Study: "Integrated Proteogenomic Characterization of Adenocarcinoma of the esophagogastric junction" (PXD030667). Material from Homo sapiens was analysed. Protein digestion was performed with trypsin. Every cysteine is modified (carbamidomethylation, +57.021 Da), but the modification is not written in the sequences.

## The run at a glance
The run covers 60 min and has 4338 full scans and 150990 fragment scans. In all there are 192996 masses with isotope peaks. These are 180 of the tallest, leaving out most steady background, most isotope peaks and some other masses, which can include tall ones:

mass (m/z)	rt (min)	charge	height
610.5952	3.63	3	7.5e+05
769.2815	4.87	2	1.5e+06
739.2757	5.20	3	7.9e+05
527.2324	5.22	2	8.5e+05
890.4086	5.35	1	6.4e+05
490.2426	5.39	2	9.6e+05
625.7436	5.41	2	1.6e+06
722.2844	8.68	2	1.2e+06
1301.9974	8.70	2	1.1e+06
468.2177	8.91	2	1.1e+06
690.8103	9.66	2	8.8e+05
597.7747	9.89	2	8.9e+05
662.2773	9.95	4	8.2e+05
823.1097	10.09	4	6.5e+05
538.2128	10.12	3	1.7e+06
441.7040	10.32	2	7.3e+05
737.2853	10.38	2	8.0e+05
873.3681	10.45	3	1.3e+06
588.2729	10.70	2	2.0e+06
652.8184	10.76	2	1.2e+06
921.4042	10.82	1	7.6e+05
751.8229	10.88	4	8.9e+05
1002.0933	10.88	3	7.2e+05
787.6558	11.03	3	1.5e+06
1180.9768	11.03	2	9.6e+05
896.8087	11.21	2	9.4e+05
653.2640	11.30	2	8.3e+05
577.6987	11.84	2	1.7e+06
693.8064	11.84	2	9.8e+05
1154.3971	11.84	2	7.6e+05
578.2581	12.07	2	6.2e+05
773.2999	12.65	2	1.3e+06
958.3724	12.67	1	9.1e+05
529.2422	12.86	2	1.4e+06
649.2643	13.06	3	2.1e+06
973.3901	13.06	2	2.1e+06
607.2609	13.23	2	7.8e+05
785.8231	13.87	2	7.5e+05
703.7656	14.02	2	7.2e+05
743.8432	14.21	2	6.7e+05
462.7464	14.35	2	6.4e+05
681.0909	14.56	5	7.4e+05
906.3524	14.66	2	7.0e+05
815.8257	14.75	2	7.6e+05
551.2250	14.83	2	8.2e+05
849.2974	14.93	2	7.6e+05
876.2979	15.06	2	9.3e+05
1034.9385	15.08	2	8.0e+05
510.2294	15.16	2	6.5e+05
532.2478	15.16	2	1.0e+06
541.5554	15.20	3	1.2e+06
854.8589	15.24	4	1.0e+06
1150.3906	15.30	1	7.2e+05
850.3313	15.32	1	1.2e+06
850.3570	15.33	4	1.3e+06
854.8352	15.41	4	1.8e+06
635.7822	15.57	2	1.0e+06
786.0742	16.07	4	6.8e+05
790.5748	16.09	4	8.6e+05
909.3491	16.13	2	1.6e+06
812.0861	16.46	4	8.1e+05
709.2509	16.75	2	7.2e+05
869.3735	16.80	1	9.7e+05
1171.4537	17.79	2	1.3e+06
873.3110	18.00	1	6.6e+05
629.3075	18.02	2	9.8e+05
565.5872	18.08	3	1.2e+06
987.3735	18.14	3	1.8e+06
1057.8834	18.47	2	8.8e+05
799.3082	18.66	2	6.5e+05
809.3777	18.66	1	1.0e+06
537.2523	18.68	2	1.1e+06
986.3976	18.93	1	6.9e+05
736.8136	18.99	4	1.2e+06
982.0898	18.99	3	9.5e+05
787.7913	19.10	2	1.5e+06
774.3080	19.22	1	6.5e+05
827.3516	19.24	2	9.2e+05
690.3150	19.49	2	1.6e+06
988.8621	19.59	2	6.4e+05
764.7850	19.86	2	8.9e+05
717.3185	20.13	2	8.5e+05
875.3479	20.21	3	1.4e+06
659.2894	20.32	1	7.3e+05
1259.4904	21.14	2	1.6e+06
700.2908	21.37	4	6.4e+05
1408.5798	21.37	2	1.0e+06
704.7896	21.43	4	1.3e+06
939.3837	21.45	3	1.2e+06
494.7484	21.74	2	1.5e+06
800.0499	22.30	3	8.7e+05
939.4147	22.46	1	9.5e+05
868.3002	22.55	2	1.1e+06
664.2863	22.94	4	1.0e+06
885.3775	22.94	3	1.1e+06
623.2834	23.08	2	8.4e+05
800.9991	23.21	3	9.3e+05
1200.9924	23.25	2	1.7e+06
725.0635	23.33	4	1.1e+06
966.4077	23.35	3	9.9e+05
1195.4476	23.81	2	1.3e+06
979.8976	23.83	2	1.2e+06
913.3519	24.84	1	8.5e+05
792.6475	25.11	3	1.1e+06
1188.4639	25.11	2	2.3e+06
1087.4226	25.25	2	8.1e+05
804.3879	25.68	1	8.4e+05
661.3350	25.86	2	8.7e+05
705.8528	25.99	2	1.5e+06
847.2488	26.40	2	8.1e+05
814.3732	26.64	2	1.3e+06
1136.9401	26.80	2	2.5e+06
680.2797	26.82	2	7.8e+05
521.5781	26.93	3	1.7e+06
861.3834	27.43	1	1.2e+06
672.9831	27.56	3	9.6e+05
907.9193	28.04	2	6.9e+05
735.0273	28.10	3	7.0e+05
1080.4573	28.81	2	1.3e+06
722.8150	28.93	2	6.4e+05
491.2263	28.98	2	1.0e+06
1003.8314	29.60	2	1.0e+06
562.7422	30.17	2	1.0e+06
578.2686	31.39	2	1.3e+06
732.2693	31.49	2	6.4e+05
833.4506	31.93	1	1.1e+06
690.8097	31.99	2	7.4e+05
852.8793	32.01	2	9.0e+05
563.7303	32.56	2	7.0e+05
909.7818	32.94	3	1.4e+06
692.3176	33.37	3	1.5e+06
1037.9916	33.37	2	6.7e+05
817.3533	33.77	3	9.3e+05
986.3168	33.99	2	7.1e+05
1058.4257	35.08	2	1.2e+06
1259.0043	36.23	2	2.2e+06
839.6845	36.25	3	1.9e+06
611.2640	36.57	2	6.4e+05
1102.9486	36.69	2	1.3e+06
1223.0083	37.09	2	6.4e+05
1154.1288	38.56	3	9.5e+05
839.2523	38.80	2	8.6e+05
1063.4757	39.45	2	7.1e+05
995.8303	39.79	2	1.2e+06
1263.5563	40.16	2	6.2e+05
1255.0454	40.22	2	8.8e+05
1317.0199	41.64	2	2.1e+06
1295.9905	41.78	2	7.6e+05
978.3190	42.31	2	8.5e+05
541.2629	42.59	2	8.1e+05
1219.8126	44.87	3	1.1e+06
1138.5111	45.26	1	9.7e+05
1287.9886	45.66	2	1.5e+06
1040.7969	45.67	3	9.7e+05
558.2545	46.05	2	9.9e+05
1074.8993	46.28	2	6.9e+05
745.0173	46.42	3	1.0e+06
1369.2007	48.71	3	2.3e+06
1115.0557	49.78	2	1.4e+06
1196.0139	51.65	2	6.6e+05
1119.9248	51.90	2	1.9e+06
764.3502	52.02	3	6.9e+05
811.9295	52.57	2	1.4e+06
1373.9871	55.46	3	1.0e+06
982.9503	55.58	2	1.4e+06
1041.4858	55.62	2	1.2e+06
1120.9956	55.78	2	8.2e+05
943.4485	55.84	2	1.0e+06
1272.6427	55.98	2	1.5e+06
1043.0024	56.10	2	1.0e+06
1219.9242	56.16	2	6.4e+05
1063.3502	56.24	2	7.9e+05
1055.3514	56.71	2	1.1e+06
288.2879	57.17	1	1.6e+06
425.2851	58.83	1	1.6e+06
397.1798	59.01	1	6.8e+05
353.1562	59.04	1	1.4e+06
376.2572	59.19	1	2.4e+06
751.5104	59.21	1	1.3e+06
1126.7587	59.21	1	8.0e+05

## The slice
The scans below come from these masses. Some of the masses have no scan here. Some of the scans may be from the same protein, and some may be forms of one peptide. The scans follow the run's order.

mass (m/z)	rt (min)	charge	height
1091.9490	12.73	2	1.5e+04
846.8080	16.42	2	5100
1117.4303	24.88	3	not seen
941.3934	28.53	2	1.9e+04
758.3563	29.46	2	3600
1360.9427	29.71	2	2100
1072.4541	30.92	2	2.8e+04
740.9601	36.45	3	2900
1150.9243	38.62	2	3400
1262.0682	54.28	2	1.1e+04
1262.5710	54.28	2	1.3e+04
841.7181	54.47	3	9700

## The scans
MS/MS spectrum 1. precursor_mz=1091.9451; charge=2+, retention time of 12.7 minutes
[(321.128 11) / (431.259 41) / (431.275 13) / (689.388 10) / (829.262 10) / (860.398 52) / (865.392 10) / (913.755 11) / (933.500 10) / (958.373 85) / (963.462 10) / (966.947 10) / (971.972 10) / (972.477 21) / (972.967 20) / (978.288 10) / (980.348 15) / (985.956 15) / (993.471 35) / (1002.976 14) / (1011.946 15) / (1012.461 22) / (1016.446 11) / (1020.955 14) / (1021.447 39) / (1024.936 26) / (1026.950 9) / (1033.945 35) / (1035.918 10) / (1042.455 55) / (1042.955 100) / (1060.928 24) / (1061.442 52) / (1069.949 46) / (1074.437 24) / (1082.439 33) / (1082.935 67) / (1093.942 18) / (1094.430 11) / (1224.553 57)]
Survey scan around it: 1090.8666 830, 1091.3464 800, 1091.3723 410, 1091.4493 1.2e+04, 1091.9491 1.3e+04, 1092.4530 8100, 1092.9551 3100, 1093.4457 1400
Marked peaks: none
Best match: not identified

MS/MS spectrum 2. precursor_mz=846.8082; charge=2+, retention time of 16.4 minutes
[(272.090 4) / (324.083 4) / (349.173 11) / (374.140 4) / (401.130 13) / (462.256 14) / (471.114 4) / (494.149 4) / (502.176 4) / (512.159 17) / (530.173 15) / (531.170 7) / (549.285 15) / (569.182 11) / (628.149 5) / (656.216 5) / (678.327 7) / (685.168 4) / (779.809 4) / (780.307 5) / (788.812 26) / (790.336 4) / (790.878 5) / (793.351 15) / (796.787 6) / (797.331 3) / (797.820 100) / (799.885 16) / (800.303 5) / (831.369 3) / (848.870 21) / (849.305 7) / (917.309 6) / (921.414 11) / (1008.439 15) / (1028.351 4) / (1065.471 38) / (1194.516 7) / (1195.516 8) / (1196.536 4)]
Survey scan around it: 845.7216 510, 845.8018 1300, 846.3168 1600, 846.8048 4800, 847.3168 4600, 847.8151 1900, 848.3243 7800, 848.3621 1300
Marked peaks: y3 at 349.173 | y4 at 462.256 | y5 at 549.285 | y6 at 678.327 | y7 at 793.351 | y8 at 921.414 | y9 at 1008.439 | y10 at 1065.471 | y11 at 1194.516 | b5 at 628.149 | b6 at 685.168 | b3-H3PO4 at 272.090 | b4-H3PO4 at 401.130 | b5-H3PO4 at 530.173 | b9-H3PO4 at 917.309 | precursor-H3PO4^2+ at 797.820 | y11 M+1 at 1195.516
Best match: SS(ph)DEEGSQDESLDSK, weak or S(ph)SDEEGSQDESLDSK, weak
From: Protein sel-1 homolog 1 (SEL1L, Q9UBV2)

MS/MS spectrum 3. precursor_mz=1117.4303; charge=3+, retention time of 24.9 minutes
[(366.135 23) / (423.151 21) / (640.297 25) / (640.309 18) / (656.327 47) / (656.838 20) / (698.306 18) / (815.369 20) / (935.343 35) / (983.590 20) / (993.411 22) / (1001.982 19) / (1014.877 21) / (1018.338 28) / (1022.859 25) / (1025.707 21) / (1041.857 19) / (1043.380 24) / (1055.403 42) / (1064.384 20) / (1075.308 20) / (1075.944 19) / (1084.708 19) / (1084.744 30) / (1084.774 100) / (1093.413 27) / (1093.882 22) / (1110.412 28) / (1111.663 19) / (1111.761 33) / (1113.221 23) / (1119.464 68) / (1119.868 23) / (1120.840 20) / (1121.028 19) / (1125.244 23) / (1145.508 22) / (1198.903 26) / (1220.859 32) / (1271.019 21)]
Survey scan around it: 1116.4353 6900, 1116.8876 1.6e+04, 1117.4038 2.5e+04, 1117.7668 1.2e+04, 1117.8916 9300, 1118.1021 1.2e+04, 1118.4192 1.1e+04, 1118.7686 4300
Marked peaks: none
Best match: no peptide assigned

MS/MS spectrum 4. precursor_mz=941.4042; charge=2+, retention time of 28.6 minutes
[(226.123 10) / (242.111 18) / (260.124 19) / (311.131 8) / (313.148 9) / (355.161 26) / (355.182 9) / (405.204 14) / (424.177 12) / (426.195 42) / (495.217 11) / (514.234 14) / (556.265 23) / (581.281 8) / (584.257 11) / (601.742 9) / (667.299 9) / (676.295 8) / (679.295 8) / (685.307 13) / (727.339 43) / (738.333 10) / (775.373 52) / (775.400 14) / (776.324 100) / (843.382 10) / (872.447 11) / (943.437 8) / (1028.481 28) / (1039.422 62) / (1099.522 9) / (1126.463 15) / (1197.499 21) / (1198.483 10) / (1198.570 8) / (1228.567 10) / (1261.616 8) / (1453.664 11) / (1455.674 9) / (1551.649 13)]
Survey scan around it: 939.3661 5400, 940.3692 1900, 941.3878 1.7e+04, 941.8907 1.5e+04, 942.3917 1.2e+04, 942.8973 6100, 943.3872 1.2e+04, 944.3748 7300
Marked peaks: y3 at 405.204 | y6 at 775.373 | y8 at 1039.422 | y9 at 1126.463 | y10 at 1197.499 | y14 at 1551.649 | y14^2+ at 776.324 | b3 at 260.124 | b7 at 556.265 | b8 at 685.307 | b10 at 843.382 | y9-H3PO4 at 1028.481 | y10-H3PO4 at 1099.522 | y11-H3PO4 at 1228.567 | y14-H3PO4 at 1453.664 | y14-H3PO4^2+ at 727.339 | b3-H2O at 242.111 | b4-H2O at 313.148 | b8-H2O at 667.299 | b9-H2O at 738.333 | int PGAE at 355.161 | int PGAEA at 426.195
Best match: ASTAPGAEASPS(ph)PCITER, strong
From: ADP-ribosylation factor-like protein 6-interacting protein 4 (ARL6IP4, Q66PJ3)

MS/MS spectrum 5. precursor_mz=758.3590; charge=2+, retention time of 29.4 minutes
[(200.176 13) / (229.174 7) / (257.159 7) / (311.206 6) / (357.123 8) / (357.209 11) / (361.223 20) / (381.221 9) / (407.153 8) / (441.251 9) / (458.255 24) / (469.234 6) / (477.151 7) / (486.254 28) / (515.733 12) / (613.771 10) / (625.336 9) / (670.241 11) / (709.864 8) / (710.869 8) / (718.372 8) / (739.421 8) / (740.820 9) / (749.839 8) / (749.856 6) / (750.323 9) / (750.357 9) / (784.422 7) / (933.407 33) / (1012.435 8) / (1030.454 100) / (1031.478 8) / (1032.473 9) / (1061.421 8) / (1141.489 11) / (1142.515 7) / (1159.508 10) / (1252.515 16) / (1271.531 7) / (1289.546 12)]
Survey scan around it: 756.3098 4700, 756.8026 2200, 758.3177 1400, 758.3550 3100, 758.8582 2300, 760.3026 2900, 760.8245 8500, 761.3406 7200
Marked peaks: y3 at 361.223 | y7 at 933.407 | y8 at 1030.454 | y8^2+ at 515.733 | y9 at 1159.508 | b3 at 357.209 | b4 at 486.254 | y2-NH3 at 257.159 | y8-H2O at 1012.435 | y9-H2O at 1141.489 | y10-NH3 at 1271.531 | b4-NH3 at 469.234 | a2 at 200.176 | precursor-NH3^2+ at 749.839 | int IY(ph) at 357.123
Best match: KVEEPSIY(ph)ESVR, strong
From: Dual adapter for phosphotyrosine and 3-phosphotyrosine and 3-phosphoinositide (DAPP1, Q9UN19)

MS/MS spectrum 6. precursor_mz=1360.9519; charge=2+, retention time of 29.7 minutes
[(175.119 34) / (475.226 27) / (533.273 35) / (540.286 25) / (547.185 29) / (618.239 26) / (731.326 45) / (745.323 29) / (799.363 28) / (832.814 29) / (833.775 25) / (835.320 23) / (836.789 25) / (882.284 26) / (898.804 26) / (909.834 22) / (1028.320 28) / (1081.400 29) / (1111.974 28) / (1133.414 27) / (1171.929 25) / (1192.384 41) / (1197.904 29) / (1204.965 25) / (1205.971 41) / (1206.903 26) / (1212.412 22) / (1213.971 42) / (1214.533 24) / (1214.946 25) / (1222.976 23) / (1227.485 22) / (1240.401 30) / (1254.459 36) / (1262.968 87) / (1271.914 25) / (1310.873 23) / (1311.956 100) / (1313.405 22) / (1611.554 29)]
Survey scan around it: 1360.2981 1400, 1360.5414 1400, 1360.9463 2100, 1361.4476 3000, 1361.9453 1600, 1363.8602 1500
Marked peaks: y1 at 175.119 | y4 at 533.273 | y6 at 799.363 | y8 at 1081.400 | y18^2+ at 1240.401 | b5 at 731.326 | y10-H3PO4 at 1227.485 | y16-H3PO4^2+ at 1028.320 | precursor-H3PO4^2+ at 1311.956
Best match: LQYYYS(ph)S(ph)SEDEDS(ph)DHEDKDR, very weak or LQYYYSS(ph)S(ph)EDEDS(ph)DHEDKDR, very weak or LQYYYS(ph)SS(ph)EDEDS(ph)DHEDKDR, very weak or LQYYY(ph)S(ph)SSEDEDS(ph)DHEDKDR, very weak
From: Phosducin-like protein (PDCL, Q13371), if the peptide is right

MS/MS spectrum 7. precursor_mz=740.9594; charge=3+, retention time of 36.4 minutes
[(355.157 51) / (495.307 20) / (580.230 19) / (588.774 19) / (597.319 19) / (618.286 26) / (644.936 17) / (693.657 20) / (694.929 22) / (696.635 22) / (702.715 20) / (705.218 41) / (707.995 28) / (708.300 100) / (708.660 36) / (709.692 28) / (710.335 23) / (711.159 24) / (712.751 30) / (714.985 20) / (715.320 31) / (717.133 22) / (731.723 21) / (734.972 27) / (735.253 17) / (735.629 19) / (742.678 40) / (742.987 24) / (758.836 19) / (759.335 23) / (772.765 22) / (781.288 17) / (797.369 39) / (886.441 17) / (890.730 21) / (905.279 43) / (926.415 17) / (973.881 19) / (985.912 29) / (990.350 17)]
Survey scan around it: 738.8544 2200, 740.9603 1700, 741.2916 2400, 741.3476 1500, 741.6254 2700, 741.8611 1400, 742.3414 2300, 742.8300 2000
Marked peaks: y6 at 797.369 | y7 at 926.415 | y11^2+ at 715.320 | y12^2+ at 758.836 | b6 at 705.218 | b12^2+ at 712.751 | b8-H2O at 905.279 | precursor-H3PO4^3+ at 708.300 | precursor-H2O^3+ at 734.972 | y12^2+ M+1 at 759.335
Best match: HDS(ph)GLDSMKDEEYEQMVK, weak
From: NF-kappa-B inhibitor alpha (NFKBIA, P25963), if the peptide is right

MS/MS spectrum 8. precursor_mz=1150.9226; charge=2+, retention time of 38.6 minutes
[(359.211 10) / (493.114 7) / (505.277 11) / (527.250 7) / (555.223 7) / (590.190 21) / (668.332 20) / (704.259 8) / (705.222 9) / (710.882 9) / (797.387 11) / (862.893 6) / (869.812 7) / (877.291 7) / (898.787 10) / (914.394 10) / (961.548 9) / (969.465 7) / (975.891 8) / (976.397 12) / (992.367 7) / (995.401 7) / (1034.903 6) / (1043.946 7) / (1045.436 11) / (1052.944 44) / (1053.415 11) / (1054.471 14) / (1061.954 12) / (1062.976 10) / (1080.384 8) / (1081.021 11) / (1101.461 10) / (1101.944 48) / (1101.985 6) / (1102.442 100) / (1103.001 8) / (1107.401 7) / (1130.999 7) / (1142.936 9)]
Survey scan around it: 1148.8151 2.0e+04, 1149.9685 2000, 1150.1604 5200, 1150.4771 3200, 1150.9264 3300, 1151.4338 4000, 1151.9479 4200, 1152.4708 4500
Marked peaks: y4 at 505.277 | y6 at 797.387 | b5 at 590.190 | b6 at 705.222 | b14^2+ at 898.787 | y3-H2O at 359.211 | y16-H3PO4^2+ at 975.891 | precursor-H3PO4^2+ at 1101.944 | y16-H3PO4^2+ M+1 at 976.397 | precursor-H3PO4^2+ M+1 at 1102.442
Best match: HDS(ph)GLDS(ph)MKDEEYEQMVK, strong
From: NF-kappa-B inhibitor alpha (NFKBIA, P25963)

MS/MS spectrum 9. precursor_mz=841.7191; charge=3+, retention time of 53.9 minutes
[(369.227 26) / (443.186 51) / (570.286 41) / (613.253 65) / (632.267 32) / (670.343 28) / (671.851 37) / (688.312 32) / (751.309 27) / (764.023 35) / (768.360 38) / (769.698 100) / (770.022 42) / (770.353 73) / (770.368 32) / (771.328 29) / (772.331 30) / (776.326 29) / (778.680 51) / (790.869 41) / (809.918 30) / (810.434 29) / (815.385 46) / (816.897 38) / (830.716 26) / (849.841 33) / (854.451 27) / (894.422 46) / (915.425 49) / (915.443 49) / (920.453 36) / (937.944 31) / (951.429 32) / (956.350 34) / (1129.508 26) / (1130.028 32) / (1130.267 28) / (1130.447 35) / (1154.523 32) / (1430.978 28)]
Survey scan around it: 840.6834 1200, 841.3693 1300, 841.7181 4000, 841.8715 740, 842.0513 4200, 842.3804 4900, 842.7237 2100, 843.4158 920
Marked peaks: y3 at 369.227 | y10^2+ at 570.286 | y12^2+ at 670.343 | y16^2+ at 894.422 | y17^2+ at 937.944 | y21^3+ at 769.698 | y15-H3PO4^2+ at 809.918 | b4-H2O at 443.186 | b9-H2O at 956.350
Best match: ESPFSTSAS(ph)PLLSGSQHFDVPPR, weak or ESPFSTSASPLLS(ph)GSQHFDVPPR, very weak
From: Exportin-1 (XPO1, O14980)

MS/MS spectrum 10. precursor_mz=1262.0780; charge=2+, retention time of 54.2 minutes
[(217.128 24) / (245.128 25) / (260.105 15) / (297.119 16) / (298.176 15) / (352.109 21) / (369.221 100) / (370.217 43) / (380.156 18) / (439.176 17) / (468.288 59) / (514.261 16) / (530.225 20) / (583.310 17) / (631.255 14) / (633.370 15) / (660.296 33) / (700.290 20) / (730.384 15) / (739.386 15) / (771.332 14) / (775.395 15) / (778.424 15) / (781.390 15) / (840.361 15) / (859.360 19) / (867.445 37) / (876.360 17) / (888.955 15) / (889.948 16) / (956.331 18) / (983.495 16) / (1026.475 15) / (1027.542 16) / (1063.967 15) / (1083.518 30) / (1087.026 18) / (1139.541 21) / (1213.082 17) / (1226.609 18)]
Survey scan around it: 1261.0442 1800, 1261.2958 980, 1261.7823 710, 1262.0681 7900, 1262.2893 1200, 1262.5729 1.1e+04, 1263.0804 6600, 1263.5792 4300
Marked peaks: y3 at 369.221 | y4 at 468.288 | y5 at 583.310 | y6 at 730.384 | y7 at 867.445 | y10 at 1139.541 | y11 at 1226.609 | y14^2+ at 775.395 | y17-H3PO4^2+ at 888.955 | b5-H2O at 530.225 | b6-H2O at 631.255 | b9-H3PO4 at 876.360 | b9-H2O at 956.331 | precursor-H3PO4^2+ at 1213.082 | int PF at 245.128
Best match: ESPFSTSAS(ph)PLLSGSQHFDVPPR, weak or ESPFSTS(ph)ASPLLSGSQHFDVPPR, very weak or ES(ph)PFSTSASPLLSGSQHFDVPPR, very weak or ESPFS(ph)TSASPLLSGSQHFDVPPR, very weak
From: Exportin-1 (XPO1, O14980)

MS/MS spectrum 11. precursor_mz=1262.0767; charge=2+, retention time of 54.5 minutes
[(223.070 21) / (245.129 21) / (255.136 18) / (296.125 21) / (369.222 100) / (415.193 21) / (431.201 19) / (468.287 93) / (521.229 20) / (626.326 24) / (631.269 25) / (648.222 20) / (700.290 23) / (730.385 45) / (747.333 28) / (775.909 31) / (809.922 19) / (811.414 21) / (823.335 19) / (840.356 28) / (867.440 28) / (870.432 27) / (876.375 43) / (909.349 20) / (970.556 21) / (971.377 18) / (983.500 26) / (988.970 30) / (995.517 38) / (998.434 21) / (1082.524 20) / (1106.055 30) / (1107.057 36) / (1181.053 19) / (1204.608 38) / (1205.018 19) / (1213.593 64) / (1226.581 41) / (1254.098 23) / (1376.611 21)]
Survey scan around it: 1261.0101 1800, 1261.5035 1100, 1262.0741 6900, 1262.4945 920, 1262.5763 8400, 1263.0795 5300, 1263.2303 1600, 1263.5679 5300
Marked peaks: y3 at 369.222 | y4 at 468.287 | y6 at 730.385 | y7 at 867.440 | y8 at 995.517 | y9 at 1082.524 | y11 at 1226.581 | y15-H3PO4^2+ at 809.922 | b3-H2O at 296.125 | b6-H2O at 631.269 | b9-H3PO4 at 876.375
Best match: ESPFSTSAS(ph)PLLSGSQHFDVPPR, moderate
From: Exportin-1 (XPO1, O14980), if the peptide is right

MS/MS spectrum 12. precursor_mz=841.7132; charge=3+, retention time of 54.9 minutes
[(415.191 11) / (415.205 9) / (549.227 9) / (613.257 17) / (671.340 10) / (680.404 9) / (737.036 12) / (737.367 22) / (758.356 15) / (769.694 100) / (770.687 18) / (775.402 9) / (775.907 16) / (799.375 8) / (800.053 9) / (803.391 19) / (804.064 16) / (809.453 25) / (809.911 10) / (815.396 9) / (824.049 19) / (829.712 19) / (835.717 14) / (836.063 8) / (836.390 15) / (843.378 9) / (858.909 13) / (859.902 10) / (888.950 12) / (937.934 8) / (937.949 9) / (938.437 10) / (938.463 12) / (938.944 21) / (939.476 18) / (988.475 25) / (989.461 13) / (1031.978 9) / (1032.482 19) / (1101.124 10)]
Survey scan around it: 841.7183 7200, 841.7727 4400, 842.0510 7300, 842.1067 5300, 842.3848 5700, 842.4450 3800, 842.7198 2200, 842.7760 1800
Marked peaks: y14^2+ at 815.396 | y15^2+ at 858.909 | y17^2+ at 937.949 | y18^2+ at 988.475 | y19^2+ at 1031.978 | y13-NH3^2+ at 758.356 | y15-H3PO4^2+ at 809.911 | y17-H3PO4^2+ at 888.950 | y18-H3PO4^2+ at 939.476 | precursor-H2O^3+ at 835.717 | precursor-NH3^3+ at 836.063 | precursor-NH3^3+ M+1 at 836.390 | y19^2+ M+1 at 1032.482
Best match: ESPFSTSASPLLSGS(ph)QHFDVPPR, very weak or ESPFSTSASPLLS(ph)GSQHFDVPPR, very weak or ESPFSTSAS(ph)PLLSGSQHFDVPPR, very weak
From: Exportin-1 (XPO1, O14980), if the peptide is right

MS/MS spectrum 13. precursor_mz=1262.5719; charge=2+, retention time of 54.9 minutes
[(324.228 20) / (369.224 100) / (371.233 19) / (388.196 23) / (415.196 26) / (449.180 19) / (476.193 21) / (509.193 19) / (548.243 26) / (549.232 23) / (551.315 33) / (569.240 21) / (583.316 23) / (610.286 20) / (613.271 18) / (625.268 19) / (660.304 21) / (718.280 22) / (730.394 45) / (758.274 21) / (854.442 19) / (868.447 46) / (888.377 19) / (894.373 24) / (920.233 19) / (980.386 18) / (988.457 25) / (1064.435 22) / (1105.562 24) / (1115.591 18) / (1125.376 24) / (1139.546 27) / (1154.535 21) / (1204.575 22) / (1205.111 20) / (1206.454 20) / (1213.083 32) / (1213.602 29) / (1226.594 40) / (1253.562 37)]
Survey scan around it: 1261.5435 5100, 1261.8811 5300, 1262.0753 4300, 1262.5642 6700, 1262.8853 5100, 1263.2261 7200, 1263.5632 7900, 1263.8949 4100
Marked peaks: y3 at 369.224 | y5 at 583.316 | y6 at 730.394 | y10 at 1139.546 | y11 at 1226.594 | y16^2+ at 854.442 | y21-NH3^2+ at 1105.562 | b17-H2O^2+ at 888.377 | precursor-H3PO4^2+ at 1213.083 | precursor-NH3^2+ at 1253.562 | int PLL at 324.228
Best match: ES(ph)PFSTSASPLLSGSQHFDVPPR isolated at M+1, very weak or ESPFSTS(ph)ASPLLSGSQHFDVPPR isolated at M+1, very weak or ESPFSTSAS(ph)PLLSGSQHFDVPPR isolated at M+1, very weak or ESPFS(ph)TSASPLLSGSQHFDVPPR isolated at M+1, very weak
From: Exportin-1 (XPO1, O14980), if the peptide is right

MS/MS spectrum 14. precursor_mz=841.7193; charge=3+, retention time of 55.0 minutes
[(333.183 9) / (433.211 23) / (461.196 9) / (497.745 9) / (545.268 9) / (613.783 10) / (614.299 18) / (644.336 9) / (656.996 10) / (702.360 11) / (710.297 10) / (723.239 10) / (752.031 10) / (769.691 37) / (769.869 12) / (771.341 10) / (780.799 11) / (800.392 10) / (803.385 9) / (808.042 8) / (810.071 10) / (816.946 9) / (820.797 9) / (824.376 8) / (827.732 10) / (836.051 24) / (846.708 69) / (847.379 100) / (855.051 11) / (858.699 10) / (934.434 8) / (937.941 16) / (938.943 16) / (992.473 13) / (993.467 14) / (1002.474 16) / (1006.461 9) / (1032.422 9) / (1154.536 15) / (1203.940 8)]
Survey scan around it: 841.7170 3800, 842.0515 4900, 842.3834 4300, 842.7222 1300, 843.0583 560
Marked peaks: y17^2+ at 937.941 | b4 at 461.196 | a4 at 433.211 | precursor-NH3^3+ at 836.051
Best match: ESPFSTSASPLLSGS(ph)QHFDVPPR, very weak or ESPFSTSASPLLS(ph)GSQHFDVPPR, very weak or ESPFSTSAS(ph)PLLSGSQHFDVPPR, very weak
From: Exportin-1 (XPO1, O14980), if the peptide is right

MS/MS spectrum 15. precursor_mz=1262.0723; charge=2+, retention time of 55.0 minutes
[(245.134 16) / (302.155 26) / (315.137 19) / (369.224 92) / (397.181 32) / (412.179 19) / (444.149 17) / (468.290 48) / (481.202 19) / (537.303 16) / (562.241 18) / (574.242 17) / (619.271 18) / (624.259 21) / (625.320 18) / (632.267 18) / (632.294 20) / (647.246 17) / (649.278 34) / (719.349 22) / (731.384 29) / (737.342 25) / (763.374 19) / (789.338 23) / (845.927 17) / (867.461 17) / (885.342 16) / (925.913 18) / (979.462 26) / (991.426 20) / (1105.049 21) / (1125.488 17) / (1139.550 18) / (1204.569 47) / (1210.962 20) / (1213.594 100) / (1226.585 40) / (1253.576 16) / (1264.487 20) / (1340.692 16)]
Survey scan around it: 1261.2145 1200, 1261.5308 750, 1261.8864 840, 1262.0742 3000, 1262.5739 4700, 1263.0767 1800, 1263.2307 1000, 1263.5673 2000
Marked peaks: y3 at 369.224 | y4 at 468.290 | y10 at 1139.550 | y11 at 1226.585 | b6 at 649.278 | y21-H3PO4^2+ at 1105.049 | b8-H2O at 789.338 | precursor-NH3^2+ at 1253.576
Best match: ESPFSTSAS(ph)PLLSGSQHFDVPPR, weak or ESPFSTS(ph)ASPLLSGSQHFDVPPR, very weak or ES(ph)PFSTSASPLLSGSQHFDVPPR, very weak or ESPFS(ph)TSASPLLSGSQHFDVPPR, very weak
From: Exportin-1 (XPO1, O14980)

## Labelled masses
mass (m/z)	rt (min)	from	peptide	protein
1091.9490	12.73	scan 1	no label	-
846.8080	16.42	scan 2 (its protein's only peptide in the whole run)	SS(ph)DEEGSQDESLDSK (site uncertain)	SEL1L (rests on one peptide)
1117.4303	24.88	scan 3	no label	-
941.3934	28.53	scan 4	ASTAPGAEASPS(ph)PCITER	ARL6IP4
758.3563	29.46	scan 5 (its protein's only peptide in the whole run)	KVEEPSIY(ph)ESVR	DAPP1 (rests on one peptide)
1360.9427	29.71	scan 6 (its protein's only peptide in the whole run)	LQYYYS(ph)S(ph)SEDEDS(ph)DHEDKDR (only a guess)	PDCL, if the peptide is right (rests on one peptide)
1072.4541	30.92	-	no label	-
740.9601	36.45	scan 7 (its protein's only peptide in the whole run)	HDS(ph)GLDSMKDEEYEQMVK (uncertain)	NFKBIA, if the peptide is right (rests on one peptide)
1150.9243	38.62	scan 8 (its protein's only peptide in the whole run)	HDS(ph)GLDS(ph)MKDEEYEQMVK	NFKBIA (rests on one peptide)
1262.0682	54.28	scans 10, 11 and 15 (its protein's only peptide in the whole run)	ESPFSTSAS(ph)PLLSGSQHFDVPPR (uncertain)	XPO1, if the peptide is right (rests on one peptide)
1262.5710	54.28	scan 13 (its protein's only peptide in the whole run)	ES(ph)PFSTSASPLLSGSQHFDVPPR isolated at M+1 (only a guess)	XPO1, if the peptide is right (rests on one peptide)
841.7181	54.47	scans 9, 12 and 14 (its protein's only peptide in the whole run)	ESPFSTSAS(ph)PLLSGSQHFDVPPR (site uncertain)	XPO1 (rests on one peptide)